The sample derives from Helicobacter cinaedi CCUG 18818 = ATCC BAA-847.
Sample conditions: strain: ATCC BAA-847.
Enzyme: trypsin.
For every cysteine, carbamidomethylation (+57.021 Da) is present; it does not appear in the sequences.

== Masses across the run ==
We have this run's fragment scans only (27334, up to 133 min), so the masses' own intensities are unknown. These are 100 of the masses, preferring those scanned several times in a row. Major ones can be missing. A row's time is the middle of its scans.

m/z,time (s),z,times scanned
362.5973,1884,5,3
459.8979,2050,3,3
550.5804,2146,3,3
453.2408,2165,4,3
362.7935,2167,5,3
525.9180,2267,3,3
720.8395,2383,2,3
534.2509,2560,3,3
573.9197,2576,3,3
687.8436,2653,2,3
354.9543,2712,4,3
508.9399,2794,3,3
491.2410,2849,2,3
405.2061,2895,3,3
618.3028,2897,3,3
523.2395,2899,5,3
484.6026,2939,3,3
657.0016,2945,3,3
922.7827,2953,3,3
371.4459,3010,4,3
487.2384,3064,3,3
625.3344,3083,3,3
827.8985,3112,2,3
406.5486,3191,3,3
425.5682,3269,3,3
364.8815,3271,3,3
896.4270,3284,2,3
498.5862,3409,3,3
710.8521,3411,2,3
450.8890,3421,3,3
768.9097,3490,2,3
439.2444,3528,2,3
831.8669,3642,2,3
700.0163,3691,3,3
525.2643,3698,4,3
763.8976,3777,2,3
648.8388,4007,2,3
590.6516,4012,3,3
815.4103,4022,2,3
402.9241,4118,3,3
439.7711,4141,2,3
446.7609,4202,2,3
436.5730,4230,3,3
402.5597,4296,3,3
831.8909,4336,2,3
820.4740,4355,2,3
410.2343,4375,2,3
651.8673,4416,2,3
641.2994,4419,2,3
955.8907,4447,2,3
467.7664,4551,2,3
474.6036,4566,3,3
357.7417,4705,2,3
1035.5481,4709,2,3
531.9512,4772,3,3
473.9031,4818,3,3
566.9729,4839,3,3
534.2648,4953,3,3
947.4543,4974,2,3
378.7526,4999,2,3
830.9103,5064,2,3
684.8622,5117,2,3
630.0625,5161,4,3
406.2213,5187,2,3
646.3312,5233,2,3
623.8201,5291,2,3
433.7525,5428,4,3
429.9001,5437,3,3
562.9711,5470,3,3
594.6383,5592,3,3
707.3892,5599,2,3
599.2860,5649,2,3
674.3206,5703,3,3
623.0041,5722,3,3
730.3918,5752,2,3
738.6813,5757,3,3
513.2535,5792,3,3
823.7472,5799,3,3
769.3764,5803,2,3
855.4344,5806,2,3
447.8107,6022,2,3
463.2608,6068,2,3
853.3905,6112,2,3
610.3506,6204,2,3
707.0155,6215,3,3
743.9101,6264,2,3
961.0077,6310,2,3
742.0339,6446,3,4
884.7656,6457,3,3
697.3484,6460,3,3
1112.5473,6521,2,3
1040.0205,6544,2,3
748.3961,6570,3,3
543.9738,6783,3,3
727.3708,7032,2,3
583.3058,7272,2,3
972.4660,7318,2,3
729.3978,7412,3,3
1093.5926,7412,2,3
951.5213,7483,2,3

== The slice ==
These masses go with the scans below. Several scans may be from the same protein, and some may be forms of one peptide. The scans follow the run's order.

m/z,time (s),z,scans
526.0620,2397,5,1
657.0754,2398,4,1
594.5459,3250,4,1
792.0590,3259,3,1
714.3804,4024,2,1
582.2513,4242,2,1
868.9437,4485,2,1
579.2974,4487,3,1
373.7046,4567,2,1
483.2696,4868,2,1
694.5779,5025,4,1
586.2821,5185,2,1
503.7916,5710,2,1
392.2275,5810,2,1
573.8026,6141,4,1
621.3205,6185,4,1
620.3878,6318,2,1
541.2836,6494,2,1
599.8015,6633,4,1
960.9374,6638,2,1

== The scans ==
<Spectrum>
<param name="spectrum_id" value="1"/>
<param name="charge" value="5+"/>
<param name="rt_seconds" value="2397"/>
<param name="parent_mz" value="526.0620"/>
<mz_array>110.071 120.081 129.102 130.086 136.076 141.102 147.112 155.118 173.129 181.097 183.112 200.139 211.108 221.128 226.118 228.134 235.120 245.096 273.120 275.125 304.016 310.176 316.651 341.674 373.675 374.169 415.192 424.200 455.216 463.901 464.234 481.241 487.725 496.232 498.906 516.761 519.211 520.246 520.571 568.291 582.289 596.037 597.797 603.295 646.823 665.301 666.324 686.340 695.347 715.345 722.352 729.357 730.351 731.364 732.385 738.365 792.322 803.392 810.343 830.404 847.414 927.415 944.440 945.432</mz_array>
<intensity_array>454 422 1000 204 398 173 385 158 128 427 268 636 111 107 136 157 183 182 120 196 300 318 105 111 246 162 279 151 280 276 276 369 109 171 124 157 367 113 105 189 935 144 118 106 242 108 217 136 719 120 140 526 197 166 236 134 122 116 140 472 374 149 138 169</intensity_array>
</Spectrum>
Peak identities: [(110.07, "immonium H"), (129.10, "y1-H2O+"), (130.09, "y1-NH3+"), (147.11, "y1+"), (200.14, "a2+"), (211.11, "b2-NH3+"), (228.13, "b2+"), (463.90, "y12+++"), (464.23, "y12+++ isotope"), (646.82, "y11++"), (686.34, "y12-H2O++"), (695.35, "y12++"), (722.35, "y13-NH3++"), (732.39, "y6+"), (792.32, "b7-NH3+"), (847.41, "y7+")]
Best hit: NLESNHNLDKAPSETKDTEQNIK via the M+1 peak, 90%
Source protein: site-specific DNA-methyltransferase (adenine-specific) (HCCG_00793, A0ABN0B9W1)

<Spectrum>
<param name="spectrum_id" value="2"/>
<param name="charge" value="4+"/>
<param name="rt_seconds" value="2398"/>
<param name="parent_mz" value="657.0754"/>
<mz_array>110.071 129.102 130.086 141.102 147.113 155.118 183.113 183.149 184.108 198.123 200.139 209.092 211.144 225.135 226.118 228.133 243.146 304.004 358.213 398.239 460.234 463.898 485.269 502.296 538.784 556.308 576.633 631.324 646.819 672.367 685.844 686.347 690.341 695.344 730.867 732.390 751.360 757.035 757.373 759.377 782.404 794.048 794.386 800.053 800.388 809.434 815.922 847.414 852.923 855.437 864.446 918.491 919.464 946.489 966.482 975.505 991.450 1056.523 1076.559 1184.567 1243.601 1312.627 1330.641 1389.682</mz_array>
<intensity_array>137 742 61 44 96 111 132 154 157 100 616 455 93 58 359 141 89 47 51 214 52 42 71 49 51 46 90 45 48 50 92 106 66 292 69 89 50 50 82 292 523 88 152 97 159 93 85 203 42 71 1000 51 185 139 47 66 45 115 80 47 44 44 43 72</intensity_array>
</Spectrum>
Peak identities: [(110.07, "immonium H"), (129.10, "y1-H2O+"), (130.09, "y1-NH3+"), (147.11, "y1+"), (200.14, "a2+"), (228.13, "b2+"), (463.90, "y12+++"), (485.27, "y4-NH3+"), (502.30, "y4+"), (538.78, "y9++"), (646.82, "y11++"), (686.35, "y12-H2O++"), (695.34, "y12++"), (730.87, "y13++"), (732.39, "y6+"), (751.36, "b20+++"), (757.04, "y20+++"), (757.37, "y20+++ isotope"), (800.05, "y21+++"), (800.39, "y21+++ isotope"), (847.41, "y7+"), (975.51, "y8+"), (1076.56, "y9+"), (1389.68, "y12+")]
Best hit: NLESNHNLDKAPSETKDTEQNIK, 99%
Source protein: site-specific DNA-methyltransferase (adenine-specific) (HCCG_00793, A0ABN0B9W1)
Probably mixed in: NKPIFSVQHHPEASPGPK (3+, m/z 657.35): b2+ 243.15, y4+ 398.24, y6+ 556.31, y8+ 782.40, y9+ 919.46, y10+ 1056.52

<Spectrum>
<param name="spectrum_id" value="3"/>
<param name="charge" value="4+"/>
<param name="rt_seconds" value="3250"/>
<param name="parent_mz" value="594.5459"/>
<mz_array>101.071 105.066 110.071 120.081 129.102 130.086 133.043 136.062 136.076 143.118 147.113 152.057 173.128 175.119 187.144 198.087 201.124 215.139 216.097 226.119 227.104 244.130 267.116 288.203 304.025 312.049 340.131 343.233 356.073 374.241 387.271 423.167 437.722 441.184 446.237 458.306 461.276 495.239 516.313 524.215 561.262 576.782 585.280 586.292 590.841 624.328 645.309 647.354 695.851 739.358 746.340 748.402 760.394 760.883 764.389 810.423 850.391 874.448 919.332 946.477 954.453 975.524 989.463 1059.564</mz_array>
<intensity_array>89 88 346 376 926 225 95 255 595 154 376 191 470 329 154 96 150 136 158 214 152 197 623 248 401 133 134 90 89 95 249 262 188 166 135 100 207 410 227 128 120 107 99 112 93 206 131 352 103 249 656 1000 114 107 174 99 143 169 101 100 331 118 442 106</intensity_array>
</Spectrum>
Peak identities: [(101.07, "immonium Q"), (129.10, "b2++"), (130.09, "y1-NH3+"), (136.08, "immonium Y"), (147.11, "y1+"), (374.24, "y3+"), (461.28, "y4+"), (624.33, "y5+"), (645.31, "b11-NH3++"), (739.36, "y6+"), (764.39, "b6+"), (850.39, "y7-NH3+"), (954.45, "y8+")]
Best hit: KKENYTPENTTISQDYSNIK via the M+2 peak, 90%
Source protein: site-specific DNA-methyltransferase (adenine-specific) (HCCG_00793, A0ABN0B9W1)

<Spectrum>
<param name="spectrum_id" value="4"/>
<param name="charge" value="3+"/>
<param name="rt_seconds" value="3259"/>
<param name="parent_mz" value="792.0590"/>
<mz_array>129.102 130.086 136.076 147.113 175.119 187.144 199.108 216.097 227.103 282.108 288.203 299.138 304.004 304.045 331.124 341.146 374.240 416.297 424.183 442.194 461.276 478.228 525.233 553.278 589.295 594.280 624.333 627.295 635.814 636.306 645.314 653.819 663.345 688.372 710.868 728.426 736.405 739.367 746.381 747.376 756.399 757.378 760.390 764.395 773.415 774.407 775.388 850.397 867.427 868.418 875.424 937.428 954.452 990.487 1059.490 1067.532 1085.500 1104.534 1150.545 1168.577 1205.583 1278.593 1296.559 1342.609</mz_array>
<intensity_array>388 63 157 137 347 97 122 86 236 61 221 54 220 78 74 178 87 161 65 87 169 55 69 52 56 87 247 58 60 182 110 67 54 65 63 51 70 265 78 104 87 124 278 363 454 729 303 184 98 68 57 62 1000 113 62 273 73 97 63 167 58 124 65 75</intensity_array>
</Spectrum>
Peak identities: [(129.10, "b2++"), (130.09, "y1-NH3+"), (136.08, "immonium Y"), (147.11, "y1+"), (199.11, "internal TP"), (216.10, "internal NT"), (227.10, "internal PE"), (331.12, "internal SQD"), (341.15, "internal PEN"), (374.24, "y3+"), (442.19, "internal TPEN"), (461.28, "y4+"), (478.23, "internal YSNI"), (594.28, "b10-H2O++"), (624.33, "y5+"), (645.31, "b11-NH3++"), (653.82, "b11++"), (663.35, "b5+"), (739.37, "y6+"), (746.38, "b6-H2O+"), (747.38, "b6-NH3+"), (764.40, "b6+"), (850.40, "y7-NH3+"), (867.43, "y7+"), (875.42, "b15++"), (937.43, "y16++"), (954.45, "y8+"), (990.49, "b8+"), (1067.53, "y9+"), (1104.53, "b9+"), (1168.58, "y10+"), (1205.58, "b10+")]
Best hit: KKENYTPENTTISQDYSNIK via the M+1 peak, 99%
Source protein: site-specific DNA-methyltransferase (adenine-specific) (HCCG_00793, A0ABN0B9W1)

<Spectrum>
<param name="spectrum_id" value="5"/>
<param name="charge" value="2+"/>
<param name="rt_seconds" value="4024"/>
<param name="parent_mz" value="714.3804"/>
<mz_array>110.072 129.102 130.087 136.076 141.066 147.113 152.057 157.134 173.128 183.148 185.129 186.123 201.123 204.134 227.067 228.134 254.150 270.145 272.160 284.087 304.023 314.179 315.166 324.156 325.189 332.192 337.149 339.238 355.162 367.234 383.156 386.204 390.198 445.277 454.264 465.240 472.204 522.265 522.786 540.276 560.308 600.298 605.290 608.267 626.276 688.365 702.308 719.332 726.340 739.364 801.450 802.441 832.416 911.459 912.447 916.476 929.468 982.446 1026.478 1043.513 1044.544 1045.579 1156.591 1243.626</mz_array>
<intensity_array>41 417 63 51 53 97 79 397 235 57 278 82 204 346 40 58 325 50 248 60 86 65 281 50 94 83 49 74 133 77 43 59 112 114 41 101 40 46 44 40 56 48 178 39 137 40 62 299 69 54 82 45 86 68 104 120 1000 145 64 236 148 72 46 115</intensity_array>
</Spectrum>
Peak identities: [(129.10, "y1-H2O+"), (130.09, "y1-NH3+"), (147.11, "y1+"), (157.13, "a2+"), (173.13, "internal IS-CO"), (185.13, "b2+"), (186.12, "y2-H2O+"), (201.12, "internal IS"), (204.13, "y2+"), (228.13, "internal LN"), (254.15, "b3-H2O+"), (272.16, "b3+"), (315.17, "y3-H2O+"), (325.19, "internal LNP"), (367.23, "b4-H2O+"), (390.20, "y4+"), (465.24, "y9++"), (522.27, "y10++"), (540.28, "internal PINSQ"), (605.29, "y6+"), (702.31, "y7-NH3+"), (719.33, "y7+"), (832.42, "y8+"), (911.46, "y9-H2O+"), (912.45, "y9-NH3+"), (929.47, "y9+"), (1026.48, "y10-NH3+"), (1043.51, "y10+"), (1156.59, "y11+"), (1243.63, "y12+")]
Best hit: AISLNPINSQGEGK, 99%
Source protein: site-specific DNA-methyltransferase (adenine-specific) (HCCG_00793, A0ABN0B9W1)

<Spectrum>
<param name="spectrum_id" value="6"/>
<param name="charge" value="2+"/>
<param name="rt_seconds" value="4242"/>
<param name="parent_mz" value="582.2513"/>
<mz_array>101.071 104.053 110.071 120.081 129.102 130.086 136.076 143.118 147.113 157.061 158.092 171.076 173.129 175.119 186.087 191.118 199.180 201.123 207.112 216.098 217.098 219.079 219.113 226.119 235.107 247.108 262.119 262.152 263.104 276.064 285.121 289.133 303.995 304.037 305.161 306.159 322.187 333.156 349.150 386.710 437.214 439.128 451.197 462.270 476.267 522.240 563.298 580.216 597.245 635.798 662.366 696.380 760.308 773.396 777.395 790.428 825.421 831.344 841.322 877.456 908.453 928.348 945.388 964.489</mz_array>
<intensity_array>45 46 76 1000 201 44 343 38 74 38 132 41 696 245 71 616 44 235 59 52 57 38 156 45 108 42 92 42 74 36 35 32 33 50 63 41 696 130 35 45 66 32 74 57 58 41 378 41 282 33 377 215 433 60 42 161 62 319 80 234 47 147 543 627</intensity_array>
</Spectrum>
Peak identities: [(120.08, "immonium F"), (136.08, "immonium Y"), (158.09, "y1-NH3+"), (175.12, "y1+"), (186.09, "internal NA"), (191.12, "a2+"), (207.11, "internal AY-CO"), (219.11, "b2+"), (235.11, "internal AY"), (262.12, "internal FN"), (263.10, "internal DF"), (276.06, "internal CD"), (305.16, "a3+"), (322.19, "y2+"), (333.16, "b3+"), (349.15, "internal NAY"), (437.21, "y3+"), (439.13, "internal YCD"), (580.22, "y4-NH3+"), (597.25, "y4+"), (760.31, "y5+"), (831.34, "y6+"), (945.39, "y7+")]
Best hit: AFNAYCDFR, 99%
Source protein: site-specific DNA-methyltransferase (adenine-specific) (HCCG_00793, A0ABN0B9W1)

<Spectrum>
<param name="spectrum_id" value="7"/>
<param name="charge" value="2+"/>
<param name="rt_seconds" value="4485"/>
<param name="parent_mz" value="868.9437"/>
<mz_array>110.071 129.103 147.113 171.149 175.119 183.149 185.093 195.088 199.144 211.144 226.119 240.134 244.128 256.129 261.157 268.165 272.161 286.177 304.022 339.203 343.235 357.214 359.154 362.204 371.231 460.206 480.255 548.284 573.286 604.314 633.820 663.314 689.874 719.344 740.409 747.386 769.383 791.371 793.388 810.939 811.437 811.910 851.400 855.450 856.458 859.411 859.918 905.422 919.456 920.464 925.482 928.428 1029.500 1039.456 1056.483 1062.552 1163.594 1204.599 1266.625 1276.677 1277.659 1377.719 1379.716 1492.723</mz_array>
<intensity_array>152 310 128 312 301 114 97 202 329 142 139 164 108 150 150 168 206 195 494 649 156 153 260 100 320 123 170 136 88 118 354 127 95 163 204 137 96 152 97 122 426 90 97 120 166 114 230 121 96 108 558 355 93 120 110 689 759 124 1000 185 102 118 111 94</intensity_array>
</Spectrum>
Peak identities: [(110.07, "immonium H"), (175.12, "y1+"), (226.12, "b2-H2O+"), (244.13, "b2+"), (359.15, "b3+"), (460.21, "b4+"), (480.26, "y4+"), (573.29, "b5+"), (740.41, "y6+"), (793.39, "b7-H2O+"), (810.94, "y14++"), (811.44, "y7+"), (859.92, "precursor-NH3++"), (925.48, "y8+"), (1062.55, "y9+"), (1163.59, "y10+"), (1276.68, "y11+"), (1377.72, "y12+")]
Best hit: DKDTLTHNAFLAYAR via the M+1 peak, 99%
Source protein: site-specific DNA-methyltransferase (adenine-specific) (HCCG_00793, A0ABN0B9W1)

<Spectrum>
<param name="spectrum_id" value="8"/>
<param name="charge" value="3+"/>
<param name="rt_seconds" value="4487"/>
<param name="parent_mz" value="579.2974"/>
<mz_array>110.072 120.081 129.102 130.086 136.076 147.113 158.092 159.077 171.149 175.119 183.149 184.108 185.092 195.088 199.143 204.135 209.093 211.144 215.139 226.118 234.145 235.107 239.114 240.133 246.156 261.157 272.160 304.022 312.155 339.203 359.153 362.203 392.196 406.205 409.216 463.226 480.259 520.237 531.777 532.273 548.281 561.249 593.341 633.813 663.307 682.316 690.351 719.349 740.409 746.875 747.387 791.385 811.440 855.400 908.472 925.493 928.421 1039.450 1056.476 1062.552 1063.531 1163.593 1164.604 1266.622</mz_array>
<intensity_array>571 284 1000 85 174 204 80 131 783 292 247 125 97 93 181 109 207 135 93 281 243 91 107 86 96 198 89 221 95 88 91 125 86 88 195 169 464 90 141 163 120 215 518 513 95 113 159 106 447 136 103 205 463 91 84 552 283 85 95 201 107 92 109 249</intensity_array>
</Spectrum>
Peak identities: [(110.07, "immonium H"), (120.08, "immonium F"), (136.08, "immonium Y"), (158.09, "y1-NH3+"), (175.12, "y1+"), (215.14, "internal TL"), (226.12, "b2-H2O+"), (235.11, "internal AY"), (239.11, "internal TH"), (246.16, "y2+"), (359.15, "b3+"), (392.20, "y3-NH3+"), (406.21, "b7++"), (409.22, "y3+"), (463.23, "b8++"), (480.26, "y4+"), (531.78, "y9++"), (593.34, "y5+"), (740.41, "y6+"), (746.88, "y13++"), (811.44, "y7+"), (908.47, "y8-NH3+"), (925.49, "y8+"), (1062.55, "y9+"), (1163.59, "y10+"), (1164.60, "y10+ isotope")]
Best hit: DKDTLTHNAFLAYAR, 95%
Source protein: site-specific DNA-methyltransferase (adenine-specific) (HCCG_00793, A0ABN0B9W1)

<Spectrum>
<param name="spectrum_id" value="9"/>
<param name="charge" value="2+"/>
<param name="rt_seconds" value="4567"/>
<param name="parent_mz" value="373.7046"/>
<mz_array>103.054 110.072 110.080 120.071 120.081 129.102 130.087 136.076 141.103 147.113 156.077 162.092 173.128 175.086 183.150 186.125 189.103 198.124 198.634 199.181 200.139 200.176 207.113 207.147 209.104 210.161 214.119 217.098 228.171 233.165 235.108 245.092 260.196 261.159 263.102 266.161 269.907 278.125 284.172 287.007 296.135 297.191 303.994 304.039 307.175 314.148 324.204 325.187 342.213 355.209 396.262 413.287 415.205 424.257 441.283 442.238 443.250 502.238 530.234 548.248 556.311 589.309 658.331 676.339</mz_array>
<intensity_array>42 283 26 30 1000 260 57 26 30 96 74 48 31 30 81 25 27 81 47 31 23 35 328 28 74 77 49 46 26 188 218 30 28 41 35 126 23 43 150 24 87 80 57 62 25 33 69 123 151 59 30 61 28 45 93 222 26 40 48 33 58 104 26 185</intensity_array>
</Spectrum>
Peak identities: -
Best hit: none found

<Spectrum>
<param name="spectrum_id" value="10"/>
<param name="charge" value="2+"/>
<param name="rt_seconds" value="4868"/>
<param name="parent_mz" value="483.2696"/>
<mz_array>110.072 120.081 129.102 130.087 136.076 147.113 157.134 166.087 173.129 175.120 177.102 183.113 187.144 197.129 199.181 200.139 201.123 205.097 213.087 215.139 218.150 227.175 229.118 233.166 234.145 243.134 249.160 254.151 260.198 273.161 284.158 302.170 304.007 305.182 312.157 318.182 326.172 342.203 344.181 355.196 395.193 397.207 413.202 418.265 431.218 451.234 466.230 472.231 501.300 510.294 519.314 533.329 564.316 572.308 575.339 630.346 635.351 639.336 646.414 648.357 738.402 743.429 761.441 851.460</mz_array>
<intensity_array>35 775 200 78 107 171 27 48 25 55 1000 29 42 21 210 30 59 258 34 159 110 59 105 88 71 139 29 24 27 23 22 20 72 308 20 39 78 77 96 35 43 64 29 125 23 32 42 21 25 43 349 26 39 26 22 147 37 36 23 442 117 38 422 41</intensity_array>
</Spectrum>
Peak identities: [(120.08, "immonium F"), (129.10, "y1-H2O+"), (130.09, "y1-NH3+"), (147.11, "y1+"), (177.10, "a2+"), (187.14, "internal TL-CO"), (197.13, "internal TL-H2O"), (200.14, "y2-H2O+"), (201.12, "y2-NH3+"), (205.10, "b2+"), (215.14, "internal TL"), (218.15, "y2+"), (243.13, "internal LE"), (302.17, "internal TLS"), (305.18, "y3+"), (318.18, "b3+"), (326.17, "internal LET-H2O"), (344.18, "internal LET"), (418.27, "y4+"), (501.30, "y5-H2O+"), (519.31, "y5+"), (630.35, "y6-H2O+"), (648.36, "y6+"), (743.43, "y7-H2O+"), (761.44, "y7+")]
Best hit: GFLETLSAK, 99%
Source protein: site-specific DNA-methyltransferase (adenine-specific) (HCCG_00793, A0ABN0B9W1)

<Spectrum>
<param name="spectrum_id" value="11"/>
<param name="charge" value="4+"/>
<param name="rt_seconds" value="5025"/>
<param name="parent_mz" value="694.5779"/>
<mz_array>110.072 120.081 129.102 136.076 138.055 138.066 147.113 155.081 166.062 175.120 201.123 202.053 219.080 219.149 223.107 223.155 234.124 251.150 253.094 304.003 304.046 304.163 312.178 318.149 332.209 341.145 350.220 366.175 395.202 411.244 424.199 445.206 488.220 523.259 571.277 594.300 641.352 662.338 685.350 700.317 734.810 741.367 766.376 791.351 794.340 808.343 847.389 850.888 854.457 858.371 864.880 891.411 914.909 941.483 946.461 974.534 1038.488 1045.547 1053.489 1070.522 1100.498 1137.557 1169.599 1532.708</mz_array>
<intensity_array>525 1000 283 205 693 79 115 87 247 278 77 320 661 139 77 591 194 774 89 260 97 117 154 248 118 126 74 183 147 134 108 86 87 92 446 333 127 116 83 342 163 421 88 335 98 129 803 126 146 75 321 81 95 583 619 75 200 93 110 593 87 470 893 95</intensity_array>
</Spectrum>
Peak identities: [(110.07, "immonium H"), (120.08, "immonium F"), (175.12, "y1+"), (223.16, "a2+"), (251.15, "b2+"), (253.09, "internal HD"), (312.18, "y2+"), (341.15, "internal PEN"), (366.18, "b3+"), (411.24, "y3+"), (424.20, "y6++"), (523.26, "y8++"), (571.28, "y4+"), (700.32, "y5+"), (791.35, "b14++"), (847.39, "y6+"), (864.88, "b15++"), (946.46, "y7+"), (1532.71, "y12+")]
Best hit: IHDTTTSNFSHPENFVVFECVHR via the M+2 peak, 99%
Source protein: site-specific DNA-methyltransferase (adenine-specific) (HCCG_00793, A0ABN0B9W1)

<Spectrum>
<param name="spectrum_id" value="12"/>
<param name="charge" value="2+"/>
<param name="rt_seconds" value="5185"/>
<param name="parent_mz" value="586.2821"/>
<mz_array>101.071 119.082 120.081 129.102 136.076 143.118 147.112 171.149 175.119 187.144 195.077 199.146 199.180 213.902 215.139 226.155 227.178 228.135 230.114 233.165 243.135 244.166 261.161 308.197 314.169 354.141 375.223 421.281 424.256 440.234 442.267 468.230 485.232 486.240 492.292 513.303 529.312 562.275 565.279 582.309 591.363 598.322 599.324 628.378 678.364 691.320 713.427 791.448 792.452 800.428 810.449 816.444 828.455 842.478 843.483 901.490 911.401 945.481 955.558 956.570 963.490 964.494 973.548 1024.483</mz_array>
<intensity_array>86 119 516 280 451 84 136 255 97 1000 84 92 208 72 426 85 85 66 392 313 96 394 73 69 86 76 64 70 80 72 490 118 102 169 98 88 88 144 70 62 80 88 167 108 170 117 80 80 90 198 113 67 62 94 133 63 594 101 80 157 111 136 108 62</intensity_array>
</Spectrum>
Peak identities: [(120.08, "immonium F"), (136.08, "immonium Y"), (175.12, "y1+"), (233.17, "a2+"), (261.16, "b2+"), (562.28, "y4+"), (691.32, "y5+"), (911.40, "y7+"), (1024.48, "y8+")]
Best hit: FLGYEWSNR, 99%
Source protein: site-specific DNA-methyltransferase (adenine-specific) (HCCG_00793, A0ABN0B9W1)

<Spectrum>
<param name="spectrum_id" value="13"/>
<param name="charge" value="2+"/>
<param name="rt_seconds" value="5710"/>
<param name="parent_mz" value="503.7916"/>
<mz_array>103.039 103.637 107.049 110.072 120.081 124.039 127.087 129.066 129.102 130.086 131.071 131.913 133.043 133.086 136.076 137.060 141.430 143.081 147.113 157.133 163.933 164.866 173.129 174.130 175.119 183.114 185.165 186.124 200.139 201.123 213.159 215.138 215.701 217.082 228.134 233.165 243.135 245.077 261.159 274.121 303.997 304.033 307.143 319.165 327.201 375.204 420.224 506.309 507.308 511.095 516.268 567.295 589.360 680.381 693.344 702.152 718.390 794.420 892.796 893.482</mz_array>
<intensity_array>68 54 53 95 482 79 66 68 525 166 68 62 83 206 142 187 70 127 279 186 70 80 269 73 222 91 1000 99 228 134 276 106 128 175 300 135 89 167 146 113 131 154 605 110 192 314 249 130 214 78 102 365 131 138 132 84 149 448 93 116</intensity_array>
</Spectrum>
Peak identities: [(120.08, "immonium F"), (129.10, "y1-H2O+"), (130.09, "y1-NH3+"), (133.04, "immonium C(cam)"), (147.11, "y1+"), (185.17, "a2+"), (213.16, "b2+"), (307.14, "y2+"), (327.20, "b3+"), (375.20, "internal NIF"), (420.22, "y3+"), (567.30, "y4+"), (680.38, "y5+"), (794.42, "y6+"), (893.48, "y7+")]
Best hit: LVNIFLCK, 99%
Source protein: site-specific DNA-methyltransferase (adenine-specific) (HCCG_00793, A0ABN0B9W1)

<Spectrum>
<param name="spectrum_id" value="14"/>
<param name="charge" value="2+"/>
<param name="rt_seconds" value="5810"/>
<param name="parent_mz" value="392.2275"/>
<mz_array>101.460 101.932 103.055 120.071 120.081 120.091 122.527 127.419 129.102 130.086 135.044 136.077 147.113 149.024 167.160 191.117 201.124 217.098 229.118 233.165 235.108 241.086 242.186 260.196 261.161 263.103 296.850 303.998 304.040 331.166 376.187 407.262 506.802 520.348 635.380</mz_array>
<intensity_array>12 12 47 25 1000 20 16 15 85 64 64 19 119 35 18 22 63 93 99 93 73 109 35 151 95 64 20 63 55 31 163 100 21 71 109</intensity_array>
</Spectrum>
Peak identities: -
Best hit: no peptide assigned

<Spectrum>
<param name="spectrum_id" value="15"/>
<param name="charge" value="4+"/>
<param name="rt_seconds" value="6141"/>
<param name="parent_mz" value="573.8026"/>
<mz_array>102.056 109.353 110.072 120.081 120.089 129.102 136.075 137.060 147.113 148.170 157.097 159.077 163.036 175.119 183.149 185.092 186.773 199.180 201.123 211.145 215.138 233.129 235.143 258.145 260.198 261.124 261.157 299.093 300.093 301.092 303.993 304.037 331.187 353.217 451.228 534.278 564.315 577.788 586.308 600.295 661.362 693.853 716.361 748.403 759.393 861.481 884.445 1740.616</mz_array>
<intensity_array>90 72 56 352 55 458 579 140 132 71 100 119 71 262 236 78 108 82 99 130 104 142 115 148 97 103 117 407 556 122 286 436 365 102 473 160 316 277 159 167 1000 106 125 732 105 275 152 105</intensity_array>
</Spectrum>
Peak identities: [(102.06, "immonium E"), (120.08, "immonium F"), (136.08, "immonium Y"), (157.10, "internal SP-CO"), (175.12, "y1+"), (183.15, "internal PL-CO"), (185.09, "internal SP"), (201.12, "internal LS"), (211.15, "internal PL"), (233.13, "internal PY-CO"), (258.15, "internal KE"), (261.12, "internal PY"), (331.19, "y5++"), (451.23, "y3+"), (534.28, "b10-NH3++"), (564.32, "y4+"), (577.79, "b11-NH3++"), (586.31, "b11++"), (600.30, "b6+"), (661.36, "y5+"), (716.36, "b13++"), (748.40, "y6+"), (861.48, "y7+")]
Best hit: KGDEGLKELNSPYLSPLFER, 90%
Source protein: site-specific DNA-methyltransferase (adenine-specific) (HCCG_00793, A0ABN0B9W1)

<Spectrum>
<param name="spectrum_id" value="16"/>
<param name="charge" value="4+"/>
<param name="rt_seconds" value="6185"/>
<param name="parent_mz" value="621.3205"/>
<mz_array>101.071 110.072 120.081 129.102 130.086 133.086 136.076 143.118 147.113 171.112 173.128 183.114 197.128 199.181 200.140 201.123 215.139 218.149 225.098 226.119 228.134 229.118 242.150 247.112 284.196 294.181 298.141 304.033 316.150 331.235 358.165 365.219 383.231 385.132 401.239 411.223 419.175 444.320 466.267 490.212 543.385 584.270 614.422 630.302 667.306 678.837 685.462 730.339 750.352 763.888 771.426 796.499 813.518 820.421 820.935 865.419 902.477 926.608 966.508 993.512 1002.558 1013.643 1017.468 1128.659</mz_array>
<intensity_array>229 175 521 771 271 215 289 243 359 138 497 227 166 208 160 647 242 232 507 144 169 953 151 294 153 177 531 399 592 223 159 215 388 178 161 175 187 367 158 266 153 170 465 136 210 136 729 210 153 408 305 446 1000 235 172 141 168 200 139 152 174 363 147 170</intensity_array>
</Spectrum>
Peak identities: [(101.07, "immonium Q"), (110.07, "immonium H"), (120.08, "immonium F"), (129.10, "y1-H2O+"), (130.09, "y1-NH3+"), (136.08, "immonium Y"), (147.11, "y1+"), (183.11, "y3++"), (294.18, "y2+"), (365.22, "y3+"), (584.27, "b6-H2O+"), (678.84, "y11++"), (730.34, "b7+"), (763.89, "y13++"), (820.42, "y14++"), (865.42, "y7+"), (993.51, "y8+")]
Best hit: SPQSTTQLLGLDTFKEYHAAFK, 90%
Source protein: site-specific DNA-methyltransferase (adenine-specific) (HCCG_00793, A0ABN0B9W1)
Probably mixed in: LDSIQAAVLLAK (2+, m/z 621.38): y2+ 218.15, b2+ 229.12, b3+ 316.15, y3+ 331.24, y4+ 444.32, y5+ 543.39, y6+ 614.42, y7+ 685.46, y8+ 813.52, y9+ 926.61, y10+ 1013.64, y11+ 1128.66

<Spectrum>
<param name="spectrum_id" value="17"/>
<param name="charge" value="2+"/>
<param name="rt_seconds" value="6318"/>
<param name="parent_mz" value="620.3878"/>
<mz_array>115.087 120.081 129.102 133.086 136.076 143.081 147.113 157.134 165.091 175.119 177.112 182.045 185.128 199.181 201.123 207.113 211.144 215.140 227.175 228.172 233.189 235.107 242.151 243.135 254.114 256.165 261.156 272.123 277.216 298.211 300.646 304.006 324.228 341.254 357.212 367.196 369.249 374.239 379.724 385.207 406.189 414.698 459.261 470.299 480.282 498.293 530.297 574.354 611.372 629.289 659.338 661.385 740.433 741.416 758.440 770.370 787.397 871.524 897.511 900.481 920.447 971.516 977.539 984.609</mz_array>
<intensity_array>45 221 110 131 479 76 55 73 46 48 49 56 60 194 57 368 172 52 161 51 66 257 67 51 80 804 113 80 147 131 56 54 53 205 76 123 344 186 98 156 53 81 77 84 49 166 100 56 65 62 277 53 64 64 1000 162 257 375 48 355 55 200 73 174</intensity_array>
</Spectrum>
Peak identities: [(115.09, "a2+"), (129.10, "y1-H2O+"), (143.08, "b2+"), (147.11, "y1+"), (228.17, "a3+"), (254.11, "internal PSS-H2O"), (256.17, "b3+"), (261.16, "y2+"), (272.12, "internal PSS"), (298.21, "internal AII"), (324.23, "internal ILP"), (341.25, "a4+"), (357.21, "y3-NH3+"), (369.25, "b4+"), (374.24, "y3+"), (379.72, "y7++"), (385.21, "internal LPSS"), (470.30, "y4-NH3+"), (498.29, "internal PSSIL"), (574.35, "y5+"), (661.39, "y6+"), (740.43, "y7-H2O+"), (741.42, "y7-NH3+"), (758.44, "y7+"), (871.52, "y8+"), (984.61, "y9+")]
Best hit: AAIILPSSILNK, 99%
Source protein: site-specific DNA-methyltransferase (adenine-specific) (HCCG_00793, A0ABN0B9W1)

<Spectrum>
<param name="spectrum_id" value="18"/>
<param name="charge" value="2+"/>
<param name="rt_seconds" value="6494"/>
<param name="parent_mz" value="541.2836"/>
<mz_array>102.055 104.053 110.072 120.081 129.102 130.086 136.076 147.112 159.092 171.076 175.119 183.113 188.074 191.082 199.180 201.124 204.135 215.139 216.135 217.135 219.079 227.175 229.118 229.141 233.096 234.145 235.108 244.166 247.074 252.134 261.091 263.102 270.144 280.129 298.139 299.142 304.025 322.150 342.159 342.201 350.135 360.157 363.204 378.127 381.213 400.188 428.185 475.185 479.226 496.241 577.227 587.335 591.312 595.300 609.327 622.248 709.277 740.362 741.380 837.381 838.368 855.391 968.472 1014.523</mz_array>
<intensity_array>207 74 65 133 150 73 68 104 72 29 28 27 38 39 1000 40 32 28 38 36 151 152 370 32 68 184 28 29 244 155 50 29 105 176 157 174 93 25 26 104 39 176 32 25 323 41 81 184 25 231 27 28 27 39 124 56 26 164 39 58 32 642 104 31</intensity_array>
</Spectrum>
Peak identities: [(104.05, "immonium M"), (120.08, "immonium F"), (129.10, "y1-H2O+"), (130.09, "y1-NH3+"), (147.11, "y1+"), (199.18, "a2+"), (201.12, "internal ID-CO"), (216.14, "y2-H2O+"), (219.08, "internal DM-CO"), (227.18, "b2+"), (229.12, "internal ID"), (234.15, "y2+"), (235.11, "internal FS"), (247.07, "internal DM"), (263.10, "internal DF"), (342.20, "b3+"), (350.14, "internal DFS"), (360.16, "internal IDM"), (363.20, "y3-H2O+"), (381.21, "y3+"), (475.19, "internal DMLD"), (496.24, "y4+"), (591.31, "y5-H2O+"), (609.33, "y5+"), (740.36, "y6+"), (837.38, "y7-H2O+"), (838.37, "y7-NH3+"), (855.39, "y7+"), (968.47, "y8+")]
Best hit: LIDMLDFSK, 99%
Source protein: site-specific DNA-methyltransferase (adenine-specific) (HCCG_00793, A0ABN0B9W1)

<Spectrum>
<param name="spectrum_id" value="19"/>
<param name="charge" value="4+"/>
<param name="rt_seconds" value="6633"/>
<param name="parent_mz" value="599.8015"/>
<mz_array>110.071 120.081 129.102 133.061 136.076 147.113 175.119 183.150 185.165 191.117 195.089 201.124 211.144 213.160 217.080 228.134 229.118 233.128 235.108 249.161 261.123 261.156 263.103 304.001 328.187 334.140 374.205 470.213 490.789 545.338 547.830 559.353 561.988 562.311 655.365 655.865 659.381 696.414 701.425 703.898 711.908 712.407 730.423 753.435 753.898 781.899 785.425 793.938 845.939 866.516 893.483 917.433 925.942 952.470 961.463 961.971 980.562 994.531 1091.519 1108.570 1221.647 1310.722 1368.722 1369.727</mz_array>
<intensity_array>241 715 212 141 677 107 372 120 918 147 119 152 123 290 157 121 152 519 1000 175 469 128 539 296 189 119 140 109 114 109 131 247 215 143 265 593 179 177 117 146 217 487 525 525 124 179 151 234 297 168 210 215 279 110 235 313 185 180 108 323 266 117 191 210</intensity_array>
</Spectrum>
Peak identities: [(110.07, "immonium H"), (120.08, "immonium F"), (136.08, "immonium Y"), (175.12, "y1+"), (185.17, "a2+"), (195.09, "internal GH"), (201.12, "internal LD-CO"), (213.16, "b2+"), (228.13, "internal LN"), (229.12, "internal LD"), (235.11, "internal YA"), (261.16, "internal FL"), (263.10, "internal DF"), (328.19, "b3+"), (334.14, "internal DFA"), (545.34, "y4+"), (659.38, "y5+"), (712.41, "y6-H2O+"), (730.42, "y6+"), (781.90, "y13++"), (845.94, "y15++"), (893.48, "y7+"), (917.43, "b17-H2O++"), (925.94, "y16++"), (952.47, "y17-H2O++"), (961.46, "y17++"), (961.97, "y17++ isotope"), (994.53, "y8+"), (1108.57, "y9+"), (1221.65, "y10+"), (1368.72, "y11+"), (1369.73, "y11+ isotope")]
Best hit: VLDFACGAGHFLNTYANELKR, 99%
Source protein: site-specific DNA-methyltransferase (adenine-specific) (HCCG_00793, A0ABN0B9W1)
Probably mixed in: IPYISELNIGHSIIAR (3+, m/z 599.34): b2+ 211.14, b3+ 374.21, y5+ 559.35, y6+ 696.41, y7+ 753.44, y8+ 866.52, y9+ 980.56

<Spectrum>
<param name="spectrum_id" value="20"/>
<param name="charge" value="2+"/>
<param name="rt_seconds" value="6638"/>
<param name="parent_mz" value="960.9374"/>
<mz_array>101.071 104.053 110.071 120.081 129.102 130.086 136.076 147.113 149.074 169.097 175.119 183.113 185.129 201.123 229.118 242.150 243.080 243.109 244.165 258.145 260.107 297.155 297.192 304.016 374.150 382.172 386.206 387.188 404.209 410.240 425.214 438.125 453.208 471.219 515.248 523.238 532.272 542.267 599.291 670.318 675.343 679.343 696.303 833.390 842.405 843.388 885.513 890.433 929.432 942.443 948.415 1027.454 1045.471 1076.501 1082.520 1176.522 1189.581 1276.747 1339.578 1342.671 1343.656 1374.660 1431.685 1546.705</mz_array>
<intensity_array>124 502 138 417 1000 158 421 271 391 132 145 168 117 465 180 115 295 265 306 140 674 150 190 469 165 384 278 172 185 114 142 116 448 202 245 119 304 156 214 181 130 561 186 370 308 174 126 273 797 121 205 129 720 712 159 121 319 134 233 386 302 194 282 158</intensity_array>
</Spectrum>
Peak identities: [(101.07, "immonium Q"), (104.05, "immonium M"), (120.08, "immonium F"), (129.10, "y1-H2O+"), (130.09, "y1-NH3+"), (136.08, "immonium Y"), (147.11, "y1+"), (242.15, "internal QL"), (243.08, "b2-NH3+"), (243.11, "internal QN"), (258.15, "y2-H2O+"), (260.11, "b2+"), (374.15, "b3+"), (386.21, "y3-H2O+"), (387.19, "y3-NH3+"), (404.21, "y3+"), (515.25, "y4-NH3+"), (532.27, "y4+"), (679.34, "y5+"), (842.41, "y6+"), (929.43, "y7+"), (1076.50, "y8+"), (1189.58, "y9+"), (1374.66, "y11+"), (1431.69, "y12+"), (1546.71, "y13+")]
Best hit: MQNN[+0.9840]GGQLFSYFQQEK via the M+1 peak, 90%
Source protein: site-specific DNA-methyltransferase (adenine-specific) (HCCG_00793, A0ABN0B9W1)

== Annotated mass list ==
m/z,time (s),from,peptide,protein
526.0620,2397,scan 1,NLESNHNLDKAPSETKDTEQNIK via the M+1 peak,site-specific DNA-methyltransferase (adenine-specific) (A0ABN0B9W1)
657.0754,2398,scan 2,NLESNHNLDKAPSETKDTEQNIK,site-specific DNA-methyltransferase (adenine-specific) (A0ABN0B9W1)
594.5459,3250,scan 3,KKENYTPENTTISQDYSNIK via the M+2 peak,site-specific DNA-methyltransferase (adenine-specific) (A0ABN0B9W1)
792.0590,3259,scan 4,KKENYTPENTTISQDYSNIK via the M+1 peak,site-specific DNA-methyltransferase (adenine-specific) (A0ABN0B9W1)
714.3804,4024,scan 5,AISLNPINSQGEGK,site-specific DNA-methyltransferase (adenine-specific) (A0ABN0B9W1)
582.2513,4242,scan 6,AFNAYCDFR,site-specific DNA-methyltransferase (adenine-specific) (A0ABN0B9W1)
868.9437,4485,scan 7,DKDTLTHNAFLAYAR via the M+1 peak,site-specific DNA-methyltransferase (adenine-specific) (A0ABN0B9W1)
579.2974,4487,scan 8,DKDTLTHNAFLAYAR,site-specific DNA-methyltransferase (adenine-specific) (A0ABN0B9W1)
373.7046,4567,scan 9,not assigned,-
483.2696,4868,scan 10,GFLETLSAK,site-specific DNA-methyltransferase (adenine-specific) (A0ABN0B9W1)
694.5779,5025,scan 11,IHDTTTSNFSHPENFVVFECVHR via the M+2 peak,site-specific DNA-methyltransferase (adenine-specific) (A0ABN0B9W1)
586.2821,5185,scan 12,FLGYEWSNR,site-specific DNA-methyltransferase (adenine-specific) (A0ABN0B9W1)
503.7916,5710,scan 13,LVNIFLCK,site-specific DNA-methyltransferase (adenine-specific) (A0ABN0B9W1)
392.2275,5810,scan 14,not assigned,-
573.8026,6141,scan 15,KGDEGLKELNSPYLSPLFER,site-specific DNA-methyltransferase (adenine-specific) (A0ABN0B9W1)
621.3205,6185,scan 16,SPQSTTQLLGLDTFKEYHAAFK,site-specific DNA-methyltransferase (adenine-specific) (A0ABN0B9W1)
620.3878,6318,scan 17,AAIILPSSILNK,site-specific DNA-methyltransferase (adenine-specific) (A0ABN0B9W1)
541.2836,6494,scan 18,LIDMLDFSK,site-specific DNA-methyltransferase (adenine-specific) (A0ABN0B9W1)
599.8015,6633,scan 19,VLDFACGAGHFLNTYANELKR,site-specific DNA-methyltransferase (adenine-specific) (A0ABN0B9W1)
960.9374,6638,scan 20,MQNN[+0.9840]GGQLFSYFQQEK via the M+1 peak,site-specific DNA-methyltransferase (adenine-specific) (A0ABN0B9W1)

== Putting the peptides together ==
- Scans 1, 2, 3, 4, 5, 6, 7, 8, 10, 11, 12, 13, 15, 16, 17, 18, 19 and 20: 15 peptides of site-specific DNA-methyltransferase (adenine-specific) (HCCG_00793, A0ABN0B9W1). These scans cover residues 117-139, 204-219, 340-347, 518-538, 622-630, 668-679, 721-740, 760-768, 812-856, 875-889, 922-950, 987-995 and 1001-1014 of its 1211 residues.